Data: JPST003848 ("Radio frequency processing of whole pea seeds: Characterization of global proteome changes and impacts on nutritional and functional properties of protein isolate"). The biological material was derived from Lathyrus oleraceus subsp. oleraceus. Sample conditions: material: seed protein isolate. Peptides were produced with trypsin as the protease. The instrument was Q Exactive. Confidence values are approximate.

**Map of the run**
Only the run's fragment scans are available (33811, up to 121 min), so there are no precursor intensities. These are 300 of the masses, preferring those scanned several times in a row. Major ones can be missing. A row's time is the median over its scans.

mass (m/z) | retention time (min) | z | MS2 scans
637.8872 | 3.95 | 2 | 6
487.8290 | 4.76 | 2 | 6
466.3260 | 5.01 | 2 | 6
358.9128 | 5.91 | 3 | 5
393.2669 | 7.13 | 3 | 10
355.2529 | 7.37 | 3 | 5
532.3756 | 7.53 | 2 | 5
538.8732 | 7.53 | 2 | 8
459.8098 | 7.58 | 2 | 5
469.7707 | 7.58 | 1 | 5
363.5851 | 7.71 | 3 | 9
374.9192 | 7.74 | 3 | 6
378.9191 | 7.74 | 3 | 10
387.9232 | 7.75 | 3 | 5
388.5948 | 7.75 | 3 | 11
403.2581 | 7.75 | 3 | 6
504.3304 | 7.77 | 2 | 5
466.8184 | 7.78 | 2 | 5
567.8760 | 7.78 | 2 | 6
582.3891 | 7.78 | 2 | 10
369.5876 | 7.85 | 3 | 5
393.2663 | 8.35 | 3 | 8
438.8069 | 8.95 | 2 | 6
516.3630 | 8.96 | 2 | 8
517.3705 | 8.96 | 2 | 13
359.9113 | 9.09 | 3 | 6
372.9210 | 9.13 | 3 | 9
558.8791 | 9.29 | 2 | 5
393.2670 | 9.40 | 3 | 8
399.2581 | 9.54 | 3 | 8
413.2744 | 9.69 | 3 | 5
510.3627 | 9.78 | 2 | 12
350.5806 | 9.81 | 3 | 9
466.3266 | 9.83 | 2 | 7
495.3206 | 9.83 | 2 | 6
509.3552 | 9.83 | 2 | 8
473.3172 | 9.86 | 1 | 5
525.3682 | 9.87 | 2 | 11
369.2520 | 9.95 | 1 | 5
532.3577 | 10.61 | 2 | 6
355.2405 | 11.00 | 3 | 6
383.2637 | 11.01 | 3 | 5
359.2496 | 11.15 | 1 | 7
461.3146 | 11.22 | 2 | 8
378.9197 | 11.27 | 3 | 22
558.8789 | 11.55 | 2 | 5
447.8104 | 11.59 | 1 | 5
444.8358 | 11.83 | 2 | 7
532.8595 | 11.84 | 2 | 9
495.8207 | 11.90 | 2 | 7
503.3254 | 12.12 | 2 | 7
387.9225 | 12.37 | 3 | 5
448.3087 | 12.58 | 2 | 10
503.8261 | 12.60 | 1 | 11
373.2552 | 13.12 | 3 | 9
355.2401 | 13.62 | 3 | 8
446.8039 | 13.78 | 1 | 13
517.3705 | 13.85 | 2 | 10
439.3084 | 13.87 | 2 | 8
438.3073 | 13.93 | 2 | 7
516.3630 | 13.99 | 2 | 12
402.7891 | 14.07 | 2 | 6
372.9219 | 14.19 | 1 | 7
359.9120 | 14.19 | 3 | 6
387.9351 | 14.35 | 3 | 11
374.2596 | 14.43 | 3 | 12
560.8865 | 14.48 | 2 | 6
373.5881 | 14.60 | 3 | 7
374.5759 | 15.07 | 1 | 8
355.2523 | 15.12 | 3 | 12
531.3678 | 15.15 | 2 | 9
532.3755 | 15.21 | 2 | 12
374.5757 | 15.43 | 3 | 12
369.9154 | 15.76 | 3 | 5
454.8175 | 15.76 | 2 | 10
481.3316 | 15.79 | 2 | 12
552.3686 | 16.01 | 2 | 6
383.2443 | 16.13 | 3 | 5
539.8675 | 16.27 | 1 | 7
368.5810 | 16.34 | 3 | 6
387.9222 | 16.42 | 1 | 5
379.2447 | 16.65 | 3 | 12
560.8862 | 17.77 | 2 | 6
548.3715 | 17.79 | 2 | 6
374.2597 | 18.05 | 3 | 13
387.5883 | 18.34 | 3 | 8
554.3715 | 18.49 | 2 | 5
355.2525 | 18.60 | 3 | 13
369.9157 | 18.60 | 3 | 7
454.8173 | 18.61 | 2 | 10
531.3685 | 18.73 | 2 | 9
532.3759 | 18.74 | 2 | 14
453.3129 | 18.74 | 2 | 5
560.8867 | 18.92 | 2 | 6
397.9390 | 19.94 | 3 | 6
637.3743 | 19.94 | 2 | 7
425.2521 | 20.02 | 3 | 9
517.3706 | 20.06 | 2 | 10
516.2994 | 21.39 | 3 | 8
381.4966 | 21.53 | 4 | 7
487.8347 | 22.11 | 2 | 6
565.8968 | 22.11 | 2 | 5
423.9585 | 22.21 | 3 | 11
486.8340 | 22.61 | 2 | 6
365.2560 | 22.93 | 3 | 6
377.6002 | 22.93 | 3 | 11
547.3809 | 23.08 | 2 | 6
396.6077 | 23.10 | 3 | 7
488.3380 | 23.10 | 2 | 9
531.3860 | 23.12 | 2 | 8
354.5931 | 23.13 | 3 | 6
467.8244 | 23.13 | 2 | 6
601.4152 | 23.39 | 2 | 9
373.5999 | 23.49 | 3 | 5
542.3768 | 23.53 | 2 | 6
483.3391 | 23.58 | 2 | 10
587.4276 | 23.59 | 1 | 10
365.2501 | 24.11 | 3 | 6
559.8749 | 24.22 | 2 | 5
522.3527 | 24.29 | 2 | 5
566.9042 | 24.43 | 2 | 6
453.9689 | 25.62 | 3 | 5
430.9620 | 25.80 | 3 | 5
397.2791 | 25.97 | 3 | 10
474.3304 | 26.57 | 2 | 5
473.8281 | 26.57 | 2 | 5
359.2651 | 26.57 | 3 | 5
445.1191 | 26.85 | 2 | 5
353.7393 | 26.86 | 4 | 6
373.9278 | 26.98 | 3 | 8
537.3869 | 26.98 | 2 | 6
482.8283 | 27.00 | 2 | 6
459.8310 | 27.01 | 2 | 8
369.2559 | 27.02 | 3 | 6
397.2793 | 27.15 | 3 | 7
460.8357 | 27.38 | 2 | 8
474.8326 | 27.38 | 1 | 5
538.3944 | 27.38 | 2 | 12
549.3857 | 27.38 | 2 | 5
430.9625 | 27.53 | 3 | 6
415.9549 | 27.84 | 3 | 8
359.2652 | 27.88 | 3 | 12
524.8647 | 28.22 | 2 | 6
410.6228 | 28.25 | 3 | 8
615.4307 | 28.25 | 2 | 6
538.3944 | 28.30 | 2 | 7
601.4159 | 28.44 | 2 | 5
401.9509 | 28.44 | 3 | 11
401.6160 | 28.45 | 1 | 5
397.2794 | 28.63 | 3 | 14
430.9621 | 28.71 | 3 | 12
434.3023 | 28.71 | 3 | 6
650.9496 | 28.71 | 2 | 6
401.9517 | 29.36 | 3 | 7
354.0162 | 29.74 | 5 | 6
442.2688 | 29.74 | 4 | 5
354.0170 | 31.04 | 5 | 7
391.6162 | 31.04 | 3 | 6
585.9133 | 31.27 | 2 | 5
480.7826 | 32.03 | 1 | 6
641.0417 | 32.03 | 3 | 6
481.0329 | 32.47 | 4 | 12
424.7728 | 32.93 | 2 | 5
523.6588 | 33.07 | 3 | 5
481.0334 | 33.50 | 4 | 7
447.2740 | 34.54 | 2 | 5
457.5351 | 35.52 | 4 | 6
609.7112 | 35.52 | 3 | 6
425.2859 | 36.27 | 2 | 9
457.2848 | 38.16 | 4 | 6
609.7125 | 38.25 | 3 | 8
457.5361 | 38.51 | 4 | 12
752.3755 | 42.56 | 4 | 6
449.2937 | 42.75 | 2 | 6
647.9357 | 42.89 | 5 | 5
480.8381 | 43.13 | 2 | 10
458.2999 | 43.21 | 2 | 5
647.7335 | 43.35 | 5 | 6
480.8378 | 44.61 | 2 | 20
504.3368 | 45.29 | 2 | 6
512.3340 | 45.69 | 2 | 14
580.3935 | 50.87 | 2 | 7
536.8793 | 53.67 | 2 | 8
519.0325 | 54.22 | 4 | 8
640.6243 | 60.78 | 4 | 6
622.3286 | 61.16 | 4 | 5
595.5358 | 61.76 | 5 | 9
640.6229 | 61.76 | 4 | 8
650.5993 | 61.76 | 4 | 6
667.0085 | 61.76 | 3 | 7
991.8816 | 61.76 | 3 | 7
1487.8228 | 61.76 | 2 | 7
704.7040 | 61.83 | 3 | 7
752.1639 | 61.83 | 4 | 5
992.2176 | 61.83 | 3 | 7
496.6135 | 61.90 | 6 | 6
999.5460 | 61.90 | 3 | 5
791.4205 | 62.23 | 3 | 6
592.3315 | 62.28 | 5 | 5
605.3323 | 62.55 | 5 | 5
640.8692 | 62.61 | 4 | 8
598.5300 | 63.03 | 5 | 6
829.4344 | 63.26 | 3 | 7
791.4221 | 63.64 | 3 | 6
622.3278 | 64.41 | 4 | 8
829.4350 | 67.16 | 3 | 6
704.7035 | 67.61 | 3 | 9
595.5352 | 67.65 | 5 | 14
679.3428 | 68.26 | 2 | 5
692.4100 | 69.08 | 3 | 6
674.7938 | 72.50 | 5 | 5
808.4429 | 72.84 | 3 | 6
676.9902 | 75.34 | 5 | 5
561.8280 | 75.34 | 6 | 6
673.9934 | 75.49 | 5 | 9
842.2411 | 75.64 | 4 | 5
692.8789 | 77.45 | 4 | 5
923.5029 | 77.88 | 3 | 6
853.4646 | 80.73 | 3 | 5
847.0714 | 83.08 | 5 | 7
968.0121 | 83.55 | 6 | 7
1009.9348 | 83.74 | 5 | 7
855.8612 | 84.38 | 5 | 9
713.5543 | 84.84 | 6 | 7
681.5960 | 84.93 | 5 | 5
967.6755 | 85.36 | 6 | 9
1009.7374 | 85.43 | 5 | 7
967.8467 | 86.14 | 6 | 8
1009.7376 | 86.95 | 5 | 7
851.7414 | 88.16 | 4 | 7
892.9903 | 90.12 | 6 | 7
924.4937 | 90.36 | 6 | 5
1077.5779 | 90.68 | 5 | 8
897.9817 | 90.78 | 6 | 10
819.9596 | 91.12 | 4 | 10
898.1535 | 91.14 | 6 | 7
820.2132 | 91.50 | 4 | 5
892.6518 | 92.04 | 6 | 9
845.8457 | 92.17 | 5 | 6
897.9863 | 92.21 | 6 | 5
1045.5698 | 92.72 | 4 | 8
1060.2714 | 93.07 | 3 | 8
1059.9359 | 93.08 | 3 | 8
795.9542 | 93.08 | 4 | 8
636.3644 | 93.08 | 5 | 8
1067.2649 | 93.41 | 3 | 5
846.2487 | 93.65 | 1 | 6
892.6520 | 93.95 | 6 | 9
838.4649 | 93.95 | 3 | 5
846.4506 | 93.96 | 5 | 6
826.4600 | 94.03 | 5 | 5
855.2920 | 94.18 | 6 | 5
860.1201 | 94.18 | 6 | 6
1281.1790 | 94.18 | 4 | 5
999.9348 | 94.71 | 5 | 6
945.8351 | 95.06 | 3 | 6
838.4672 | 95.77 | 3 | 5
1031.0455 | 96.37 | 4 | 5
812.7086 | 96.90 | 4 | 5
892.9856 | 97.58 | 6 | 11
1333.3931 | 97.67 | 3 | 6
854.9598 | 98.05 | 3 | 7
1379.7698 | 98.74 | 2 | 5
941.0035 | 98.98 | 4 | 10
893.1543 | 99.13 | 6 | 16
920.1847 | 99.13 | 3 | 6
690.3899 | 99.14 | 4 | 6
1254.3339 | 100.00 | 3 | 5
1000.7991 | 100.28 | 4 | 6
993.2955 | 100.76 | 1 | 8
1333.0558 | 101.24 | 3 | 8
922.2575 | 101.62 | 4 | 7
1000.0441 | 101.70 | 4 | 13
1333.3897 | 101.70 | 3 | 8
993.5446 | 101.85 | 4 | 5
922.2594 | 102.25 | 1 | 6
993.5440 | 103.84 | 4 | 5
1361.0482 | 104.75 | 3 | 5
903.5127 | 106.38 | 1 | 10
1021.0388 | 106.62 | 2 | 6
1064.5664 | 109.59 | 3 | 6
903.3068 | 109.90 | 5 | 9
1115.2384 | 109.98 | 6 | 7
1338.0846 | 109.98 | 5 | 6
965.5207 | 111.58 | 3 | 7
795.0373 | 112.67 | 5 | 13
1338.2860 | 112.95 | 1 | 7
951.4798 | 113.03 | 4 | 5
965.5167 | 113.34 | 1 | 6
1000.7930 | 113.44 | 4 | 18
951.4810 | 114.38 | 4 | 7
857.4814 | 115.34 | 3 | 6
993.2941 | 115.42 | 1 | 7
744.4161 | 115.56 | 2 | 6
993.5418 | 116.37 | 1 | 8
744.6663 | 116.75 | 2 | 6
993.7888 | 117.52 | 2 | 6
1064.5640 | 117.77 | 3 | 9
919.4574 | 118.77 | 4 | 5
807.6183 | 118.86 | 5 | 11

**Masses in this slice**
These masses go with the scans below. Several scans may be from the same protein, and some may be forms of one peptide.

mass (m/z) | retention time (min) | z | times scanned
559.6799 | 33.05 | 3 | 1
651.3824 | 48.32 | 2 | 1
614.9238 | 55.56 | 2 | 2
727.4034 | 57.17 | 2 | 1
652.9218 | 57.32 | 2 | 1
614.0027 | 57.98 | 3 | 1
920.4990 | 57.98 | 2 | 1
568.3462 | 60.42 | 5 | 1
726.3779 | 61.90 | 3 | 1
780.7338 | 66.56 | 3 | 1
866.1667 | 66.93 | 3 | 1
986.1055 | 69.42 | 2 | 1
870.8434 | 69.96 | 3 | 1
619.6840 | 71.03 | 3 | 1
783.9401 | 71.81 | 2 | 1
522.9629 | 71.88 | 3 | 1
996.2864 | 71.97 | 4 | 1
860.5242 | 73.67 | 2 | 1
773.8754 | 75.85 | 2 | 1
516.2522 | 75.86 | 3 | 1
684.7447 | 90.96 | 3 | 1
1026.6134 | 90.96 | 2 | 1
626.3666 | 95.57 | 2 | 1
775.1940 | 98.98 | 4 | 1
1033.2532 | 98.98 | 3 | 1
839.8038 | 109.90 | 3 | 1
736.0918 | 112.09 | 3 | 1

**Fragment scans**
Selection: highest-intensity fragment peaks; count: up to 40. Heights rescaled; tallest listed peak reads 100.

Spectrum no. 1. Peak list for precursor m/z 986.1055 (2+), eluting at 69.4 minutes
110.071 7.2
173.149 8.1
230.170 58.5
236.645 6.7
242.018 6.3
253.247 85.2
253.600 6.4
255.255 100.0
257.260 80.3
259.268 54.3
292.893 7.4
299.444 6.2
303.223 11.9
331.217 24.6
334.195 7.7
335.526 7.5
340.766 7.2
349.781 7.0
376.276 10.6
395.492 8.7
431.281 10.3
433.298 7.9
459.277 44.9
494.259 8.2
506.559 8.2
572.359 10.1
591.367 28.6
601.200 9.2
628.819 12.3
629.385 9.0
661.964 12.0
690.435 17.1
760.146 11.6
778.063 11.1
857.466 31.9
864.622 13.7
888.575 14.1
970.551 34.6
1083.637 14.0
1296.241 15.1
Peptide matches:
  (+229.16)-TQIGNNLIVVVASGK(+229.16) [secure, 99%]
Fragment matches: 376.28 y1 | 433.30 y2 | 591.37 y4 | 690.44 y5 | 888.58 y7 | 331.22 b1 | 459.28 b2 | 572.36 b3 | 629.39 b4 | 857.47 b6 | 970.55 b7 | 1083.64 b8 | 303.22 a1 | 431.28 a2 | 230.17 intact tag

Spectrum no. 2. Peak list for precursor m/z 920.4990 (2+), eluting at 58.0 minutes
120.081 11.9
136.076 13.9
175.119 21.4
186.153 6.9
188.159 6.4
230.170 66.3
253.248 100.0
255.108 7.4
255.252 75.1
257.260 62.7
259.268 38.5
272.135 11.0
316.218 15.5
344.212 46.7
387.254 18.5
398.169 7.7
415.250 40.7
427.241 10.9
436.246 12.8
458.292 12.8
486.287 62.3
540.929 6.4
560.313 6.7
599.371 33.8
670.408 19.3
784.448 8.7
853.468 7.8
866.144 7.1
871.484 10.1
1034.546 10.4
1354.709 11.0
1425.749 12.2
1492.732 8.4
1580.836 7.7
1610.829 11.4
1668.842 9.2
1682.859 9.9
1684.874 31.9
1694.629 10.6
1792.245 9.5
Peptide matches:
  (+229.16)-NAAIANSYFVASINR [secure, 99%]
Fragment matches: 175.12 y1 | 560.31 y5 | 1354.71 y12 | 1425.75 y13 | 344.21 b1 | 415.25 b2 | 486.29 b3 | 599.37 b4 | 670.41 b5 | 784.45 b6 | 871.48 b7 | 1034.55 b8 | 272.14 y2-17 | 853.47 b7-18 | 316.22 a1 | 387.25 a2 | 458.29 a3 | 398.17 int SYF | 120.08 immonium F | 136.08 immonium Y | 230.17 intact tag

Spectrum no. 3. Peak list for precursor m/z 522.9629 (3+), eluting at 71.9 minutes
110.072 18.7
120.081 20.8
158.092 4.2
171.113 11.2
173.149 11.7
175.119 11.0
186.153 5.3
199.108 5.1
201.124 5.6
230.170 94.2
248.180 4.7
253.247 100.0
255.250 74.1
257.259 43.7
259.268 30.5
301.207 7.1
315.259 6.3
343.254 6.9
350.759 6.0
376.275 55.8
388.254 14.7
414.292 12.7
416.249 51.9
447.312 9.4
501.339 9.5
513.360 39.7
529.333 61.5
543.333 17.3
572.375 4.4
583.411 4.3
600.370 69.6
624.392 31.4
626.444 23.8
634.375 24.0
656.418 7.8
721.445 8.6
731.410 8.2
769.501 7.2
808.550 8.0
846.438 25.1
Peptide matches:
  (+229.16)-WLAMDPTFK(+229.16) [secure, 99%]
Fragment matches: 376.28 y1 | 624.39 y3 | 721.45 y4 | 416.25 b1 | 529.33 b2 | 600.37 b3 | 731.41 b4 | 846.44 b5 | 388.25 a1 | 501.34 a2 | 572.38 a3 | 120.08 immonium F | 230.17 intact tag

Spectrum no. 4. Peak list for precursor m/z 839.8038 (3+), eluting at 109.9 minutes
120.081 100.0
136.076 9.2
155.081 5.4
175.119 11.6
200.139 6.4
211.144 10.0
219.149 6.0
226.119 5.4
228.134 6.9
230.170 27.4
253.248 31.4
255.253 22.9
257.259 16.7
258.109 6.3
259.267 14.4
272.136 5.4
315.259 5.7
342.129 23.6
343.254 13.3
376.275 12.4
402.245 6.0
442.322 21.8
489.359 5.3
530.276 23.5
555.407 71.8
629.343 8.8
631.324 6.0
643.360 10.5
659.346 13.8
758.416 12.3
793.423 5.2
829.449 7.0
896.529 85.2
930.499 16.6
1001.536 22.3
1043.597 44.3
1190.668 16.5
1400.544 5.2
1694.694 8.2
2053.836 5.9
Peptide matches:
  (+229.16)-LVLPEDFFVNIATAVGAEINR [secure, 99%]
Fragment matches: 175.12 y1 | 402.25 y3 | 659.35 y6 | 758.42 y7 | 829.45 y8 | 930.50 y9 | 1001.54 y10 | 343.25 b1 | 442.32 b2 | 555.41 b3 | 896.53 b6 | 1043.60 b7 | 1190.67 b8 | 272.14 y2-17 | 315.26 a1 | 200.14 int NI-28 | 211.14 int LP | 228.13 int NI | 258.11 int GAE | 342.13 int PED | 120.08 immonium F | 230.17 intact tag

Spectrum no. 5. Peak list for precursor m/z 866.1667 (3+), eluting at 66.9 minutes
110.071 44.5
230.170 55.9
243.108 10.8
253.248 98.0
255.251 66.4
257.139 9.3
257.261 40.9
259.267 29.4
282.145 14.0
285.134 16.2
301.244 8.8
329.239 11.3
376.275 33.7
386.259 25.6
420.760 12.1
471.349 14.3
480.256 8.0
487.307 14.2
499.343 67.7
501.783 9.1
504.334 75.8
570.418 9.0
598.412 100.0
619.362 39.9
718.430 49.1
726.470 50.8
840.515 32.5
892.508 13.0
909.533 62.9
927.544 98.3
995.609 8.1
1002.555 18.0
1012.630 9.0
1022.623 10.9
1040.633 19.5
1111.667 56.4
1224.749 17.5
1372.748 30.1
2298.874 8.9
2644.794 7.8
Peptide matches:
  (+229.16)-VGLVQNSIALPTTAHFVDQK(+229.16) [secure, 99%]
Fragment matches: 376.28 y1 | 504.33 y2 | 619.36 y3 | 718.43 y4 | 1002.56 y6 | 501.78 y6^2 | 1372.75 y10 | 329.24 b1 | 386.26 b2 | 499.34 b3 | 598.41 b4 | 726.47 b5 | 840.52 b6 | 927.54 b7 | 1040.63 b8 | 1111.67 b9 | 1224.75 b10 | 487.31 y2-17 | 909.53 b7-18 | 1022.62 b8-18 | 301.24 a1 | 471.35 a3 | 570.42 a4 | 1012.63 a8 | 243.11 int QN | 257.14 int HF-28 | 285.13 int HF | 110.07 immonium H | 230.17 intact tag

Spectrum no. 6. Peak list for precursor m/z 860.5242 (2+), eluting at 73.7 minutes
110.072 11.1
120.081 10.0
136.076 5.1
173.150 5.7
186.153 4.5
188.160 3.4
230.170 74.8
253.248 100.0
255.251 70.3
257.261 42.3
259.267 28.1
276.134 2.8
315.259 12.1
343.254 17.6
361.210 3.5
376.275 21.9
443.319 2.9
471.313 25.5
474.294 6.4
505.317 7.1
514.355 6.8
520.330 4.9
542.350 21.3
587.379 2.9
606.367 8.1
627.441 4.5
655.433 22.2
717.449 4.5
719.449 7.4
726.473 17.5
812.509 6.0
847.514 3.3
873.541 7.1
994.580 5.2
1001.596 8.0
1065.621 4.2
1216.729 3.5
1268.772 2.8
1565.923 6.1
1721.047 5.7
Peptide matches:
  (+229.16)-LQALAFQLTEK(+229.16) [secure, 99%]
Fragment matches: 376.28 y1 | 505.32 y2 | 606.37 y3 | 719.45 y4 | 847.51 y5 | 994.58 y6 | 1065.62 y7 | 343.25 b1 | 471.31 b2 | 542.35 b3 | 655.43 b4 | 726.47 b5 | 873.54 b6 | 1001.60 b7 | 315.26 a1 | 443.32 a2 | 514.36 a3 | 627.44 a4 | 120.08 immonium F | 230.17 intact tag

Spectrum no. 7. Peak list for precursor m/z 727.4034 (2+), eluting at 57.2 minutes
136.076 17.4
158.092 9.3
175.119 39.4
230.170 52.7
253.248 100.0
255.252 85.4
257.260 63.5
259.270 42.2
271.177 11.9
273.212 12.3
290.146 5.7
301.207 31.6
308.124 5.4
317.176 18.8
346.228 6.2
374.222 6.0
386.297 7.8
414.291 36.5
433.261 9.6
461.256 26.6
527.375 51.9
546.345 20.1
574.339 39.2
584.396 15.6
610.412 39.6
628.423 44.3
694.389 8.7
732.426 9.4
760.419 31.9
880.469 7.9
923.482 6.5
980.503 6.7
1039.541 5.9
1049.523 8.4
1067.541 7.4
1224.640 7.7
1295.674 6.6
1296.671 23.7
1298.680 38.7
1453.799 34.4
Peptide matches:
  (+229.16)-GSSIWYGSVLR [secure, 99%]
Fragment matches: 175.12 y1 | 694.39 y6 | 880.47 y7 | 374.22 b2 | 461.26 b3 | 574.34 b4 | 760.42 b5 | 923.48 b6 | 980.50 b7 | 1067.54 b8 | 158.09 y1-17 | 271.18 y2-17 | 1049.52 b8-18 | 346.23 a2 | 433.26 a3 | 546.35 a4 | 732.43 a5 | 1039.54 a8 | 1453.80 parent | 308.12 int YGS | 136.08 immonium Y | 230.17 intact tag

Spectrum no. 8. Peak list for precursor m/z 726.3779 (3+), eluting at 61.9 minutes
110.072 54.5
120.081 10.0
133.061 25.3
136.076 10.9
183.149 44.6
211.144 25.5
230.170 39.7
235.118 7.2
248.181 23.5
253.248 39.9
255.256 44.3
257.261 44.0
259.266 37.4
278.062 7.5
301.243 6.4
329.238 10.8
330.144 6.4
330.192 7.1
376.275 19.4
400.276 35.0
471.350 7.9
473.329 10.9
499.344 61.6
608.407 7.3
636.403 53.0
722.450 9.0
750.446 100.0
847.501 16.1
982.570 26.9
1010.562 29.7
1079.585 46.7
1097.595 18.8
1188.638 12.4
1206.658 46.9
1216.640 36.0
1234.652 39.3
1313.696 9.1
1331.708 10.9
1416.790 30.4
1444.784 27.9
Peptide matches:
  [+229.1629]-VAVHNPYSHPLPIC[+45.9877]QIN [probable, 90%]
Fragment matches: 133.06 y1 | 329.24 b1 | 400.28 b2 | 499.34 b3 | 636.40 b4 | 750.45 b5 | 847.50 b6 | 1010.56 b7 | 1097.60 b8 | 1234.65 b9 | 1331.71 b10 | 1444.78 b11 | 1079.59 b8-18 | 1216.64 b9-18 | 1313.70 b10-18 | 301.24 a1 | 471.35 a3 | 608.41 a4 | 722.45 a5 | 982.57 a7 | 1206.66 a9 | 1416.79 a11 | 183.15 int PL-28 | 211.14 int PL | 235.12 int HP | 278.06 int C[+45.9877]Q | 110.07 immonium H | 136.08 immonium Y | 230.17 intact tag

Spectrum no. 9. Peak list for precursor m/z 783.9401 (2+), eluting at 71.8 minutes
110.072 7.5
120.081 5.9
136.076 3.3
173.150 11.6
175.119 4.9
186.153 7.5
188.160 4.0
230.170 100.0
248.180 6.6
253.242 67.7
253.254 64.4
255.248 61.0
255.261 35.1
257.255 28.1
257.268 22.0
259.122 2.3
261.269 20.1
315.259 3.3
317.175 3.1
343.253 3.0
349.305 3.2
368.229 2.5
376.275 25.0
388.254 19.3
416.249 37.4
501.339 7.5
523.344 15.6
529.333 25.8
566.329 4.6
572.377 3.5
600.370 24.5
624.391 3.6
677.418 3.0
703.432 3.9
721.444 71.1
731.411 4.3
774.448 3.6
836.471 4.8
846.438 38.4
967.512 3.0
Same neutral mass as scan 3, in a different charge state and at about the same time. The peaks in common include that scan's b1, b2, b3, b4, b5, y1, y3 and y4.
Peptide matches:
  (+229.16)-WLAMDPTFK(+229.16) [secure, 99%]
Fragment matches: 376.28 y1 | 523.34 y2 | 624.39 y3 | 721.44 y4 | 836.47 y5 | 967.51 y6 | 416.25 b1 | 529.33 b2 | 600.37 b3 | 731.41 b4 | 846.44 b5 | 703.43 y4-18 | 388.25 a1 | 501.34 a2 | 572.38 a3 | 120.08 immonium F | 230.17 intact tag

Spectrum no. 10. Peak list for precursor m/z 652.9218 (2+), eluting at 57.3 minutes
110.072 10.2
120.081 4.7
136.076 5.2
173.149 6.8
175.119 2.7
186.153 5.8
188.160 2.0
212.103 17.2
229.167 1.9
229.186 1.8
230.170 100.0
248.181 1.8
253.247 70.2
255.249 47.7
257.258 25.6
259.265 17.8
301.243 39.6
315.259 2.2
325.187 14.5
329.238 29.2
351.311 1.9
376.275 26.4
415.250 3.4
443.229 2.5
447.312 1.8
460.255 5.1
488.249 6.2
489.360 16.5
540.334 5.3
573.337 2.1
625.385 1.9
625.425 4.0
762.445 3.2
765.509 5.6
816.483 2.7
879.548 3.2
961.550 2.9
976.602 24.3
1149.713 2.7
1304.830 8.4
Peptide matches:
  (+229.16)-VPNLYIK(+229.16) [probable, 95%]
Fragment matches: 376.28 y1 | 489.36 y2 | 765.51 y4 | 879.55 y5 | 976.60 y6 | 329.24 b1 | 540.33 b3 | 816.48 b5 | 301.24 a1 | 1304.83 parent | 325.19 int PNL | 488.25 int PNLY | 136.08 immonium Y | 230.17 intact tag

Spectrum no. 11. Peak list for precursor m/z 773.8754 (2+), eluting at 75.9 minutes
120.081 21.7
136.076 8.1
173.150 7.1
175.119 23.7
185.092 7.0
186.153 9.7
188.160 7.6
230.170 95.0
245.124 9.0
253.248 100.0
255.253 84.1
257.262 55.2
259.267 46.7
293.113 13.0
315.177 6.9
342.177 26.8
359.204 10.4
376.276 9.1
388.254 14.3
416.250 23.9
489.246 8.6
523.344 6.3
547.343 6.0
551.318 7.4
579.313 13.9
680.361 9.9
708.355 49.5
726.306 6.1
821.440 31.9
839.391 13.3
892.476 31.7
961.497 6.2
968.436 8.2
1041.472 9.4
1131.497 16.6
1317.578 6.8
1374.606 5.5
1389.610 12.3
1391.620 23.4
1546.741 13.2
Peptide matches:
  [+229.1629]-WYEIAC[+45.9877]FPSR [probable, 90%]
Fragment matches: 175.12 y1 | 359.20 y3 | 726.31 y6 | 839.39 y7 | 968.44 y8 | 1131.50 y9 | 416.25 b1 | 579.31 b2 | 708.36 b3 | 821.44 b4 | 892.48 b5 | 1041.47 b6 | 245.12 y2-17 | 342.18 y3-17 | 489.25 y4-17 | 388.25 a1 | 551.32 a2 | 680.36 a3 | 1546.74 parent | 120.08 immonium F | 136.08 immonium Y | 230.17 intact tag

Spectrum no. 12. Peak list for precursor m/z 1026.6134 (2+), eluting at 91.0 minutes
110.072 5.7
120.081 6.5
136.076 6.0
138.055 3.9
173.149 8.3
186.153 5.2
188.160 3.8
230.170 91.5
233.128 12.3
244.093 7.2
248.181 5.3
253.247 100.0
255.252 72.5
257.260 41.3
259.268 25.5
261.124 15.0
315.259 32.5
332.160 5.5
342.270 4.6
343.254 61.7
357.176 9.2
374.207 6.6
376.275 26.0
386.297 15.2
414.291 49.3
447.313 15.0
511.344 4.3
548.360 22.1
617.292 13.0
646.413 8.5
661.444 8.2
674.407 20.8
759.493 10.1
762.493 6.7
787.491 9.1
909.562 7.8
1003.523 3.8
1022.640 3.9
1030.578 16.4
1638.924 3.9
Peptide matches:
  (+229.16)-LAPYIQDIFTITAK(+229.16) [secure, 99%]
Fragment matches: 376.28 y1 | 447.31 y2 | 548.36 y3 | 661.44 y4 | 762.49 y5 | 909.56 y6 | 1022.64 y7 | 1638.92 y12 | 343.25 b1 | 414.29 b2 | 511.34 b3 | 674.41 b4 | 787.49 b5 | 1030.58 b7 | 315.26 a1 | 386.30 a2 | 646.41 a4 | 759.49 a5 | 233.13 int PY-28 | 244.09 int QD | 261.12 int PY | 332.16 int APY | 357.18 int IQD | 374.21 int PYI | 617.29 int PYIQD | 120.08 immonium F | 136.08 immonium Y | 230.17 intact tag

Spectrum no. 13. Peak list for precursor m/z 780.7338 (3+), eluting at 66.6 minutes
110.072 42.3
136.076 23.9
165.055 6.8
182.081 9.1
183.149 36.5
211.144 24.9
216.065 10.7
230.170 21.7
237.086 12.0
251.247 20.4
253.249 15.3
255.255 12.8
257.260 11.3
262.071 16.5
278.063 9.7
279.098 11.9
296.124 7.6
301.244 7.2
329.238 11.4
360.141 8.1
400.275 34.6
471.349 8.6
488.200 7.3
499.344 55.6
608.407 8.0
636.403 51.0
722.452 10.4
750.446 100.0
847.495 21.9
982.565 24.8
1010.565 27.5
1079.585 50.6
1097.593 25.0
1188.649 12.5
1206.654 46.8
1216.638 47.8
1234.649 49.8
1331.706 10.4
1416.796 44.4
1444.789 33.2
Compared with scan 8, the neutral mass is about 163.07 Da heavier. Shared peaks include that scan's b4, b5, b6, b7, b8, b9, b10 and b11. Shifted by that mass: that scan's y1 to 296.12 (y2 here).
Peptide matches:
  [+229.1629]-VAVHNPYSHPLPIC[+45.9877]QINY [probable, 90%]
Fragment matches: 182.08 y1 | 296.12 y2 | 329.24 b1 | 400.28 b2 | 499.34 b3 | 636.40 b4 | 750.45 b5 | 847.50 b6 | 1010.57 b7 | 1097.59 b8 | 1234.65 b9 | 1331.71 b10 | 1444.79 b11 | 279.10 y2-17 | 1079.59 b8-18 | 1216.64 b9-18 | 301.24 a1 | 471.35 a3 | 608.41 a4 | 722.45 a5 | 982.57 a7 | 1206.65 a9 | 1416.80 a11 | 183.15 int PL-28 | 211.14 int PL | 278.06 int C[+45.9877]Q | 360.14 int PIC[+45.9877] | 488.20 int PIC[+45.9877]Q | 110.07 immonium H | 136.08 immonium Y | 230.17 intact tag

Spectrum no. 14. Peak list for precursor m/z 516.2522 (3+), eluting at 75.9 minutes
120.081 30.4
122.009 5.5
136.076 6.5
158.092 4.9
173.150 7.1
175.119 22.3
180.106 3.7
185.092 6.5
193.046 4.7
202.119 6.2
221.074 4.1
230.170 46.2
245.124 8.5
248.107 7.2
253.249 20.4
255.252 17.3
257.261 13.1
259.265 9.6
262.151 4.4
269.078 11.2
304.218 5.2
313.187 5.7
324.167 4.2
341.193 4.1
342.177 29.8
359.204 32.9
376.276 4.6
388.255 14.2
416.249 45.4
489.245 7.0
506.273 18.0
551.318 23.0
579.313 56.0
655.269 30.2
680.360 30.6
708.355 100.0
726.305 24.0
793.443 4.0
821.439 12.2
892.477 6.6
The same neutral mass as scan 11, in a different charge state and at about the same time. Shared peaks include that scan's b1, b2, b3, b4, b5, y1, y3 and y6.
Peptide matches:
  [+229.1629]-WYEIAC[+45.9877]FPSR [probable, 90%]
Fragment matches: 175.12 y1 | 262.15 y2 | 359.20 y3 | 180.11 y3^2 | 506.27 y4 | 655.27 y5 | 726.31 y6 | 416.25 b1 | 579.31 b2 | 708.36 b3 | 821.44 b4 | 892.48 b5 | 158.09 y1-17 | 245.12 y2-17 | 341.19 y3-18 | 342.18 y3-17 | 489.25 y4-17 | 388.26 a1 | 551.32 a2 | 680.36 a3 | 793.44 a4 | 185.09 int PS | 120.08 immonium F | 136.08 immonium Y | 230.17 intact tag

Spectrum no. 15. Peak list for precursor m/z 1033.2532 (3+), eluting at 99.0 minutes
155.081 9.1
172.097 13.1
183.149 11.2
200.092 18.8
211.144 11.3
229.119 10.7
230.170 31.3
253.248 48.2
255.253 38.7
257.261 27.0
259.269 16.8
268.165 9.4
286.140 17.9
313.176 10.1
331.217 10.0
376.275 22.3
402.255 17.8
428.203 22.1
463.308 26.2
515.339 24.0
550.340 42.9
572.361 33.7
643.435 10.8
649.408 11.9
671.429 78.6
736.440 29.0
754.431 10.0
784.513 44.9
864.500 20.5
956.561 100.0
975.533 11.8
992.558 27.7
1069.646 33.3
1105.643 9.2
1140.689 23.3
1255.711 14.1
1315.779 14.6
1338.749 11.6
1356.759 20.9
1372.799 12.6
Peptide matches:
  (+229.16)-TAIGVLGDLADTLGGAAGPLIQQSVSSK(+229.16) [secure, 99%]
Fragment matches: 376.28 y1 | 463.31 y2 | 550.34 y3 | 649.41 y4 | 736.44 y5 | 864.50 y6 | 992.56 y7 | 1105.64 y8 | 1315.78 y10 | 1372.80 y11 | 331.22 b1 | 402.26 b2 | 515.34 b3 | 572.36 b4 | 671.43 b5 | 784.51 b6 | 956.56 b8 | 1069.65 b9 | 1140.69 b10 | 1255.71 b11 | 1356.76 b12 | 975.53 y7-17 | 1338.75 b12-18 | 643.44 a5 | 155.08 int GP | 183.15 int PL-28 | 211.14 int PL | 229.12 int DL | 268.17 int GPL | 286.14 int LGD | 230.17 intact tag

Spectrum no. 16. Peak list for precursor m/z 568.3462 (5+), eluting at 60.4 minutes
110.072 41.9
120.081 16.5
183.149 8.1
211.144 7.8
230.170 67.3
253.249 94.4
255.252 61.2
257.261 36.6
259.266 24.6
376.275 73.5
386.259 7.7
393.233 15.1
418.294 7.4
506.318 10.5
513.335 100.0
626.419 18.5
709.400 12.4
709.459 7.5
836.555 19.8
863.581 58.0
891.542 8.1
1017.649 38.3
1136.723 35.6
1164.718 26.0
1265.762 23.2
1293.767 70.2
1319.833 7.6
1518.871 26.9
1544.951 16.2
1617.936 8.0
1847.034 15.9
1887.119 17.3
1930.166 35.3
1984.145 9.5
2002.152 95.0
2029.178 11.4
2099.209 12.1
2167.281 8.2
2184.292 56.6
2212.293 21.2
Peptide matches:
  (+229.16)-YLK(+229.16)PGFEPQVIRDPLLHK(+229.16) [secure, 99%]
Fragment matches: 376.28 y1 | 513.34 y2 | 626.42 y3 | 836.56 y5 | 1319.83 y9 | 1544.95 y11 | 393.23 b1 | 506.32 b2 | 863.58 b3 | 1017.65 b5 | 1164.72 b6 | 1293.77 b7 | 1518.87 b9 | 1617.94 b10 | 1887.12 b12 | 2002.15 b13 | 2099.21 b14 | 2212.29 b15 | 1984.15 b13-18 | 1136.72 a6 | 1265.76 a7 | 2184.29 a15 | 183.15 int PL-28 | 211.14 int PL | 709.40 int PQVIRD | 110.07 immonium H | 120.08 immonium F | 230.17 intact tag

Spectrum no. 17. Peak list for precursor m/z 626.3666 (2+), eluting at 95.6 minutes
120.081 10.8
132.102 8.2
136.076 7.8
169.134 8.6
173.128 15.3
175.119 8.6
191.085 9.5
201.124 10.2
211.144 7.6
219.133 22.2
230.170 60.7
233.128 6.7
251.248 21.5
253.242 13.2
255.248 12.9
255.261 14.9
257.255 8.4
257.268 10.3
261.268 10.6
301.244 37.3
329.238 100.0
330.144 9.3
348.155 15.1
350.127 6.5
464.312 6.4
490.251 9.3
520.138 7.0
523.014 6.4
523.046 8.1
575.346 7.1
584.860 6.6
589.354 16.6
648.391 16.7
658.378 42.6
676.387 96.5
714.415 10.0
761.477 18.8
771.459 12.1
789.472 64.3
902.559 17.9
Peptide matches:
  (+229.16)-VPYSILMSL [secure, 99%]
Fragment matches: 132.10 y1 | 219.13 y2 | 329.24 b1 | 589.35 b3 | 676.39 b4 | 789.47 b5 | 902.56 b6 | 201.12 y2-18 | 658.38 b4-18 | 771.46 b5-18 | 301.24 a1 | 648.39 a4 | 761.48 a5 | 330.14 int PYS-18 | 348.16 int PYS | 136.08 immonium Y | 230.17 intact tag

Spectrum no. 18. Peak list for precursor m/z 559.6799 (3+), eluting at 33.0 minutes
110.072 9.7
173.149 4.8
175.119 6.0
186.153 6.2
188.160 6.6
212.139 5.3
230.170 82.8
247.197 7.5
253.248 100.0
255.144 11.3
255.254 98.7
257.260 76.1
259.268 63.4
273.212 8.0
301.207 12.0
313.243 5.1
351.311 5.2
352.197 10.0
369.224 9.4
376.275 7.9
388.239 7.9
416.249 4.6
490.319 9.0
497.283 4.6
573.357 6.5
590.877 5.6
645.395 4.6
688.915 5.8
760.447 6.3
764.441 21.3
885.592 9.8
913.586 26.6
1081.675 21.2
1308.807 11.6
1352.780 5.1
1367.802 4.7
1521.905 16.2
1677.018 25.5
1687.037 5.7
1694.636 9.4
Peptide matches:
  (+229.16)-ASPAK(+229.16)PAVQPPR [secure, 99%]
Fragment matches: 175.12 y1 | 369.22 y3 | 497.28 y4 | 764.44 y7 | 645.40 y10^2 | 688.92 y11^2 | 301.21 b1 | 388.24 b2 | 913.59 b5 | 1081.68 b7 | 590.88 b8^2 | 1308.81 b9 | 255.14 y2-17 | 352.20 y3-17 | 273.21 a1 | 885.59 a5 | 1677.02 parent | 230.17 intact tag

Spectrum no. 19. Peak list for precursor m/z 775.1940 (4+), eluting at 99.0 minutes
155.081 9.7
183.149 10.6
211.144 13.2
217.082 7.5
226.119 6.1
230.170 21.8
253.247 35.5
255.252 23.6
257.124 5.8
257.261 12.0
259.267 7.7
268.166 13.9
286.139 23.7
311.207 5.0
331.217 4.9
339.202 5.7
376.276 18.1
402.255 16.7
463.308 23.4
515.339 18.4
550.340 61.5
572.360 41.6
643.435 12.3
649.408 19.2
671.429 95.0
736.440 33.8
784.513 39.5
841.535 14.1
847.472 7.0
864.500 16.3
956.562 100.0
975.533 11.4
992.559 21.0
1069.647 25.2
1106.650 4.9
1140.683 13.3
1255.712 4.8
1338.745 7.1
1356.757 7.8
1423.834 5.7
Same neutral mass as scan 15, at another charge and at about the same time. Recurring here: scan 15's b12, y1, y2, y3, y4, y5, y6 and y7.
Peptide matches:
  (+229.16)-TAIGVLGDLADTLGGAAGPLIQQSVSSK(+229.16) [secure, 99%]
Fragment matches: 376.28 y1 | 463.31 y2 | 550.34 y3 | 649.41 y4 | 736.44 y5 | 864.50 y6 | 992.56 y7 | 331.22 b1 | 402.26 b2 | 515.34 b3 | 572.36 b4 | 671.43 b5 | 784.51 b6 | 841.54 b7 | 956.56 b8 | 1069.65 b9 | 1140.68 b10 | 1255.71 b11 | 1356.76 b12 | 847.47 y6-17 | 975.53 y7-17 | 1338.75 b12-18 | 643.44 a5 | 155.08 int GP | 183.15 int PL-28 | 211.14 int PL | 217.08 int DT | 226.12 int AGP | 257.12 int QQ | 268.17 int GPL | 286.14 int LGD | 339.20 int AGPL | 230.17 intact tag

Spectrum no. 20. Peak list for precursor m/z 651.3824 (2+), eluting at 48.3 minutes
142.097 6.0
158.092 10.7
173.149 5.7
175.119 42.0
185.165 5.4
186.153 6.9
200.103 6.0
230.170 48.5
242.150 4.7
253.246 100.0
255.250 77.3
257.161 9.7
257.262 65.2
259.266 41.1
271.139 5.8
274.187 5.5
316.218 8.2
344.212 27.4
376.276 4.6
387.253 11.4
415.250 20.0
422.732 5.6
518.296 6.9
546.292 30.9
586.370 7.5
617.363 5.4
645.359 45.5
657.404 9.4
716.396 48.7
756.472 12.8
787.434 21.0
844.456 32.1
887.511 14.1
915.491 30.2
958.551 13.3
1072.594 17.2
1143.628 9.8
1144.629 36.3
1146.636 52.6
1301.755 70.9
Peptide matches:
  (+229.16)-NAMVAAGALVR [secure, 99%]
Fragment matches: 175.12 y1 | 274.19 y2 | 586.37 y6 | 657.40 y7 | 756.47 y8 | 887.51 y9 | 958.55 y10 | 344.21 b1 | 415.25 b2 | 546.29 b3 | 645.36 b4 | 716.40 b5 | 787.43 b6 | 844.46 b7 | 915.49 b8 | 158.09 y1-17 | 257.16 y2-17 | 316.22 a1 | 387.25 a2 | 518.30 a3 | 617.36 a4 | 1301.76 parent | 200.10 int AAG | 242.15 int VAA | 271.14 int AAGA | 230.17 intact tag

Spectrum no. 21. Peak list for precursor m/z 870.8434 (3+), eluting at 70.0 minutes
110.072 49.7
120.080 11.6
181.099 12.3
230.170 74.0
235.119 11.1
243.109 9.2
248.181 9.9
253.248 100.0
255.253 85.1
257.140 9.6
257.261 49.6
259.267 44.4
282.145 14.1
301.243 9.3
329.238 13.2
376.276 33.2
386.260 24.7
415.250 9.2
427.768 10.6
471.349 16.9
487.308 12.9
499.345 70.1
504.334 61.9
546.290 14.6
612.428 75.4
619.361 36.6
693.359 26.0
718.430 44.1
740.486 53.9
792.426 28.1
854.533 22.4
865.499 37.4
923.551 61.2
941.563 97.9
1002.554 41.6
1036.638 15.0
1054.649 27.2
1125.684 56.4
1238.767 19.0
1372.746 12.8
Peptide matches:
  (+229.16)-VGLIQNSIALPTTAHFVDQK(+229.16) [secure, 99%]
Fragment matches: 376.28 y1 | 504.33 y2 | 619.36 y3 | 718.43 y4 | 865.50 y5 | 1002.55 y6 | 1372.75 y10 | 329.24 b1 | 386.26 b2 | 499.35 b3 | 612.43 b4 | 740.49 b5 | 854.53 b6 | 941.56 b7 | 1054.65 b8 | 1125.68 b9 | 1238.77 b10 | 487.31 y2-17 | 923.55 b7-18 | 1036.64 b8-18 | 301.24 a1 | 471.35 a3 | 243.11 int QN | 110.07 immonium H | 120.08 immonium F | 230.17 intact tag

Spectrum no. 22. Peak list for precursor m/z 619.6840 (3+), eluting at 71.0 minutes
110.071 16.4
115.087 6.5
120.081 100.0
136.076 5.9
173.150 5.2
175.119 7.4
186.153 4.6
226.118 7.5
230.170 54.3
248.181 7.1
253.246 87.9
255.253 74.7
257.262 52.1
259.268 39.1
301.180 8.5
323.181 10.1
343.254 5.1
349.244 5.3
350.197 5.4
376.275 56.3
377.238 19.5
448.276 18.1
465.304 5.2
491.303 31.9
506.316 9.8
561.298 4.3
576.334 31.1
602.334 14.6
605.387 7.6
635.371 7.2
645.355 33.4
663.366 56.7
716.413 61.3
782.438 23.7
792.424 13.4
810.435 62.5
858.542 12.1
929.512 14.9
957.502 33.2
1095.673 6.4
Peptide matches:
  (+229.16)-FAQSFFLAPQDK(+229.16) [secure, 99%]
Fragment matches: 376.28 y1 | 491.30 y2 | 716.41 y4 | 377.24 b1 | 448.28 b2 | 576.33 b3 | 663.37 b4 | 810.44 b5 | 957.50 b6 | 602.33 y3-17 | 301.18 y3-18^2 | 350.20 y4-17^2 | 645.36 b4-18 | 792.42 b5-18 | 349.24 a1 | 635.37 a4 | 782.44 a5 | 929.51 a6 | 226.12 int PQ | 120.08 immonium F | 230.17 intact tag

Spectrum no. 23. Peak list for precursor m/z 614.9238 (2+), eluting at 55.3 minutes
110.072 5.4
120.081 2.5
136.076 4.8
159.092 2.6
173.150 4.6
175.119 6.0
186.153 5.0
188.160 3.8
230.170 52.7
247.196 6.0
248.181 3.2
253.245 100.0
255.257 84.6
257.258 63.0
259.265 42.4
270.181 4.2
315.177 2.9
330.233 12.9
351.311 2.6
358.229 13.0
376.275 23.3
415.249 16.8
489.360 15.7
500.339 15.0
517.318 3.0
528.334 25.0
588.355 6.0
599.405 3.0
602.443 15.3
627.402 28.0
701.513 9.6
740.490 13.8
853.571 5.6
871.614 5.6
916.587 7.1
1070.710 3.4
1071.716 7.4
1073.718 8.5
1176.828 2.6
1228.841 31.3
Peptide matches:
  (+229.16)-QGIVLLK(+229.16) [secure, 99%]
Fragment matches: 376.28 y1 | 489.36 y2 | 602.44 y3 | 701.51 y4 | 871.61 y6 | 358.23 b1 | 415.25 b2 | 528.33 b3 | 627.40 b4 | 740.49 b5 | 853.57 b6 | 330.23 a1 | 500.34 a3 | 599.41 a4 | 1228.84 parent | 270.18 int GIV | 230.17 intact tag

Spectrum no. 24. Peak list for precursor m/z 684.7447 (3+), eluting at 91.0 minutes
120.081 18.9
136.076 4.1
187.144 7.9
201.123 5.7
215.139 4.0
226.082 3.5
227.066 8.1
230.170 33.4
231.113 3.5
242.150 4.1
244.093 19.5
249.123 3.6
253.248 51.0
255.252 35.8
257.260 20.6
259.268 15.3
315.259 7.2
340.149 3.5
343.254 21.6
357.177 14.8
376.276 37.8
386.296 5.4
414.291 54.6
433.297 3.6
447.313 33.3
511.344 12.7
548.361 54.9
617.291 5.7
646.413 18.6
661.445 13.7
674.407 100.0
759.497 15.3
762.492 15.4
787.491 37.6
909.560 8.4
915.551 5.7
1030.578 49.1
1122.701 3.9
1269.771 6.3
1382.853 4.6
Same neutral mass as scan 12, at another charge and at about the same time. Shared peaks include scan 12's b5, b7, y1, y2, y3, y4, y5 and y6.
Peptide matches:
  (+229.16)-LAPYIQDIFTITAK(+229.16) [secure, 99%]
Fragment matches: 376.28 y1 | 447.31 y2 | 548.36 y3 | 661.45 y4 | 762.49 y5 | 909.56 y6 | 343.25 b1 | 414.29 b2 | 511.34 b3 | 674.41 b4 | 787.49 b5 | 915.55 b6 | 1030.58 b7 | 315.26 a1 | 386.30 a2 | 646.41 a4 | 759.50 a5 | 187.14 int TI-28 | 215.14 int TI | 231.11 int FT-18 | 242.15 int IQ | 244.09 int QD | 249.12 int FT | 357.18 int IQD | 617.29 int PYIQD | 120.08 immonium F | 136.08 immonium Y | 230.17 intact tag

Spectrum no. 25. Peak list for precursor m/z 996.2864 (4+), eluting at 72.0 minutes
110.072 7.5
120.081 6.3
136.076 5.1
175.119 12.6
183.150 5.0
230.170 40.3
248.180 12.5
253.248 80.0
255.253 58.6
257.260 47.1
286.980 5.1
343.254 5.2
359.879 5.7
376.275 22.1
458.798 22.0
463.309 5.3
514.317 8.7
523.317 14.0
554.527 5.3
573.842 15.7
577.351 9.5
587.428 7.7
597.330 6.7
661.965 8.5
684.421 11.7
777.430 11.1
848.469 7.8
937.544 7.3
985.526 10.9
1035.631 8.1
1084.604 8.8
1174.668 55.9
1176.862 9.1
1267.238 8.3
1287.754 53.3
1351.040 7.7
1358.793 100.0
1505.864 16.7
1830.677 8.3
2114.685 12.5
Peptide matches:
  (+229.16)-K(+229.16)LTDEEIAFISQSATNYTNLAQVHAAENSK(+229.16) as its M+1 isotope [favoured, 75%]
  (+229.16)-K(+229.16)LTDEEIAFISQSATN(+0.98)YTNLAQVHAAENSK(+229.16) [outside chance, 5%]
  (+229.16)-K(+229.16)LTDEEIAFISQSATNYTN(+0.98)LAQVHAAENSK(+229.16) [outside chance, 5%]
Either deamidation, or the instrument picked a heavier isotope.
Fragment matches for the leading candidate: 376.28 y1 | 463.31 y2 | 577.35 y3 | 777.43 y5 | 848.47 y6 | 985.53 y7 | 1084.60 y8 | 587.43 b1 | 458.80 b4^2 | 523.32 b5^2 | 1174.67 b6 | 1287.75 b7 | 1358.79 b8 | 1505.86 b9 | 514.32 b5-18^2 | 110.07 immonium H | 120.08 immonium F | 136.08 immonium Y | 230.17 intact tag

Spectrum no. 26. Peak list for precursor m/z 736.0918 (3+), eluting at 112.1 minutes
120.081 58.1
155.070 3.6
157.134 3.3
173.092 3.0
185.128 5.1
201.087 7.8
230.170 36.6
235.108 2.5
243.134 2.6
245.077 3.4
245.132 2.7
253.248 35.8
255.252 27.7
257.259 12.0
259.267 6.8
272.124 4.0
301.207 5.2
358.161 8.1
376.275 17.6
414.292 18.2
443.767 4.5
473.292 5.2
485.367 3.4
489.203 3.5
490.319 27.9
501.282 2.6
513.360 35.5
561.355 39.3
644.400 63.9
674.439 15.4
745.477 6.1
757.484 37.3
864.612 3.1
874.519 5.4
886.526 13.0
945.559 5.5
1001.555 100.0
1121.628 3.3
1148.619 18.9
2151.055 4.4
Peptide matches:
  (+229.16)-ALVMLEDFLAEALANK(+229.16) [secure, 99%]
Fragment matches: 376.28 y1 | 490.32 y2 | 561.36 y3 | 674.44 y4 | 745.48 y5 | 874.52 y6 | 945.56 y7 | 301.21 b1 | 414.29 b2 | 513.36 b3 | 644.40 b4 | 757.48 b5 | 886.53 b6 | 1001.56 b7 | 1148.62 b8 | 473.29 y2-17 | 485.37 a3 | 157.13 int LA-28 | 173.09 int AE-28 | 185.13 int LA | 201.09 int AE | 243.13 int LE | 245.08 int ED | 245.13 int ML | 272.12 int AEA | 358.16 int LED | 489.20 int MLED | 120.08 immonium F | 230.17 intact tag

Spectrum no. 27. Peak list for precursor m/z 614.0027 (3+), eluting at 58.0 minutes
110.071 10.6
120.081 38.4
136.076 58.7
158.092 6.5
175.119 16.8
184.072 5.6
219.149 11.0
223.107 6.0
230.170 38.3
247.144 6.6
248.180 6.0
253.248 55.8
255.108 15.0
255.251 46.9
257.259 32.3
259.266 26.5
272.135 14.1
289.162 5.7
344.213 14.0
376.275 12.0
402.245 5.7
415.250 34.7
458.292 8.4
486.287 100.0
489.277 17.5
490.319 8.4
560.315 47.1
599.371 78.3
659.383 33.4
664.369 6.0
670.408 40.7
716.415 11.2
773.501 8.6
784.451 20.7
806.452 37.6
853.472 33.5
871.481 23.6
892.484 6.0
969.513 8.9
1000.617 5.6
The same neutral mass as scan 2, in a different charge state and at about the same time. Shared peaks include scan 2's b2, b3, b4, b5, b6, b7, y1 and y5.
Peptide matches:
  (+229.16)-NAAIANSYFVASINR [secure, 99%]
Fragment matches: 175.12 y1 | 289.16 y2 | 402.25 y3 | 489.28 y4 | 560.32 y5 | 659.38 y6 | 806.45 y7 | 969.51 y8 | 344.21 b1 | 415.25 b2 | 486.29 b3 | 599.37 b4 | 670.41 b5 | 784.45 b6 | 871.48 b7 | 158.09 y1-17 | 272.14 y2-17 | 853.47 b7-18 | 458.29 a3 | 219.15 int FV-28 | 247.14 int FV | 120.08 immonium F | 136.08 immonium Y | 230.17 intact tag

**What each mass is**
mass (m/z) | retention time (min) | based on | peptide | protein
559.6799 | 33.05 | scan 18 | (+229.16)-ASPAK(+229.16)PAVQPPR | Uncharacterized protein (A0A9D4VQ33)
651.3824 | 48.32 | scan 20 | (+229.16)-NAMVAAGALVR | Gamma carbonic anhydrase 2 (A0A9D4WJY9)
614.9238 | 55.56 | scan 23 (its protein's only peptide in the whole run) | (+229.16)-QGIVLLK(+229.16) | NAD(P)H-dependent D-xylose reductase (XR) (A0A9D5H0Z7) (rests on one peptide)
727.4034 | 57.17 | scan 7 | (+229.16)-GSSIWYGSVLR | Gamma carbonic anhydrase 2 (A0A9D4WJY9)
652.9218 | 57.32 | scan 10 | (+229.16)-VPNLYIK(+229.16) | Eukaryotic translation initiation factor 3 subunit C (A0A9D5BS69)
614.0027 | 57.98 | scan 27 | (+229.16)-NAAIANSYFVASINR | Beta-ureidopropionase (A0A9D4VLE3)
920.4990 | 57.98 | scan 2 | (+229.16)-NAAIANSYFVASINR | Beta-ureidopropionase (A0A9D4VLE3)
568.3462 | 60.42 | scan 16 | (+229.16)-YLK(+229.16)PGFEPQVIRDPLLHK(+229.16) | Beta-ureidopropionase (A0A9D4VLE3)
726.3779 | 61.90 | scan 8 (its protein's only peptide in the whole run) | [+229.1629]-VAVHNPYSHPLPIC[+45.9877]QIN | Water stress and hypersensitive response domain-containing protein (A0A9D5AWM0) (rests on one peptide)
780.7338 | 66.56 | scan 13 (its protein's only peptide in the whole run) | [+229.1629]-VAVHNPYSHPLPIC[+45.9877]QINY | Water stress and hypersensitive response domain-containing protein (A0A9D5AWM0) (rests on one peptide)
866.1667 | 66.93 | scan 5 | (+229.16)-VGLVQNSIALPTTAHFVDQK(+229.16) | Beta-ureidopropionase (A0A9D4VLE3)
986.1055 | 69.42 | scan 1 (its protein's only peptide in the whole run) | (+229.16)-TQIGNNLIVVVASGK(+229.16) | Uncharacterized protein (A0A9D4W350) (rests on one peptide)
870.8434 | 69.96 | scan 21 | (+229.16)-VGLIQNSIALPTTAHFVDQK(+229.16) | a variant or close relative of Beta-ureidopropionase (A0A9D4VLE3)
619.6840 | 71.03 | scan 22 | (+229.16)-FAQSFFLAPQDK(+229.16) | Uncharacterized protein (A0A9D4VQ33)
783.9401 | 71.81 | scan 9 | (+229.16)-WLAMDPTFK(+229.16) | Importin subunit beta-1 (A0A9D4ZUS0)
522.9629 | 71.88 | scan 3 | (+229.16)-WLAMDPTFK(+229.16) | Importin subunit beta-1 (A0A9D4ZUS0)
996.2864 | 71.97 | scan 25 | (+229.16)-K(+229.16)LTDEEIAFISQSATNYTNLAQVHAAENSK(+229.16) as its M+1 isotope (uncertain) | Gamma carbonic anhydrase 2 (A0A9D4WJY9)
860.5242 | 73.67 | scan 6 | (+229.16)-LQALAFQLTEK(+229.16) | Eukaryotic translation initiation factor 3 subunit C (A0A9D5BS69)
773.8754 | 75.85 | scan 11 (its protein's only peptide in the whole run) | [+229.1629]-WYEIAC[+45.9877]FPSR | Lipocalin/cytosolic fatty-acid binding domain-containing protein (A0A9D4X6I8) (rests on one peptide)
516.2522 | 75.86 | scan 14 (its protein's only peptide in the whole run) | [+229.1629]-WYEIAC[+45.9877]FPSR | Lipocalin/cytosolic fatty-acid binding domain-containing protein (A0A9D4X6I8) (rests on one peptide)
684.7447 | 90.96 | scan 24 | (+229.16)-LAPYIQDIFTITAK(+229.16) | Importin subunit beta-1 (A0A9D4ZUS0)
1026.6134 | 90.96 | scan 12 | (+229.16)-LAPYIQDIFTITAK(+229.16) | Importin subunit beta-1 (A0A9D4ZUS0)
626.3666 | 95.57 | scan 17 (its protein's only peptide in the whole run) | (+229.16)-VPYSILMSL | Water stress and hypersensitive response domain-containing protein (A0A9D5AWM0) (rests on one peptide)
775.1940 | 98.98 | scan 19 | (+229.16)-TAIGVLGDLADTLGGAAGPLIQQSVSSK(+229.16) | Importin subunit beta-1 (A0A9D4ZUS0)
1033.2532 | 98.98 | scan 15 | (+229.16)-TAIGVLGDLADTLGGAAGPLIQQSVSSK(+229.16) | Importin subunit beta-1 (A0A9D4ZUS0)
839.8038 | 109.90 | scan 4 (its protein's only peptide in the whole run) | (+229.16)-LVLPEDFFVNIATAVGAEINR | Reticulon-like protein (A0A9D5B475) (rests on one peptide)
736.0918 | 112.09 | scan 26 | (+229.16)-ALVMLEDFLAEALANK(+229.16) | Eukaryotic translation initiation factor 3 subunit C (A0A9D5BS69)

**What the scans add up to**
- Scans 2, 5, 16, 21 and 27: 4 peptides of Beta-ureidopropionase (KIW84_072598, A0A9D4VLE3) or of its close relatives.
- Scans 3, 9, 12, 15, 19 and 24: 3 peptides of Importin subunit beta-1 (KIW84_070679, A0A9D4ZUS0). These scans cover residues 82-90, 254-267 and 812-839 of its 873 residues.
- Scans 6, 10 and 26: 3 peptides of Eukaryotic translation initiation factor 3 subunit C (KIW84_015904, A0A9D5BS69). These scans cover residues 114-136 and 796-806 of its 929 residues.
- Scans 7, 20 and 25: 3 peptides of Gamma carbonic anhydrase 2 (KIW84_050530, A0A9D4WJY9). These scans cover residues 76-86, 160-170 and 191-220 of its 273 residues.
- Scans 8, 13 and 17: 3 peptides of Water stress and hypersensitive response domain-containing protein (KIW84_045346, A0A9D5AWM0). These scans cover residues 45-62 and 96-104 of its 148 residues.
- Scans 18 and 22: 2 peptides of Uncharacterized protein (KIW84_073440, A0A9D4VQ33). These scans cover residues 109-120 and 257-268 of its 465 residues.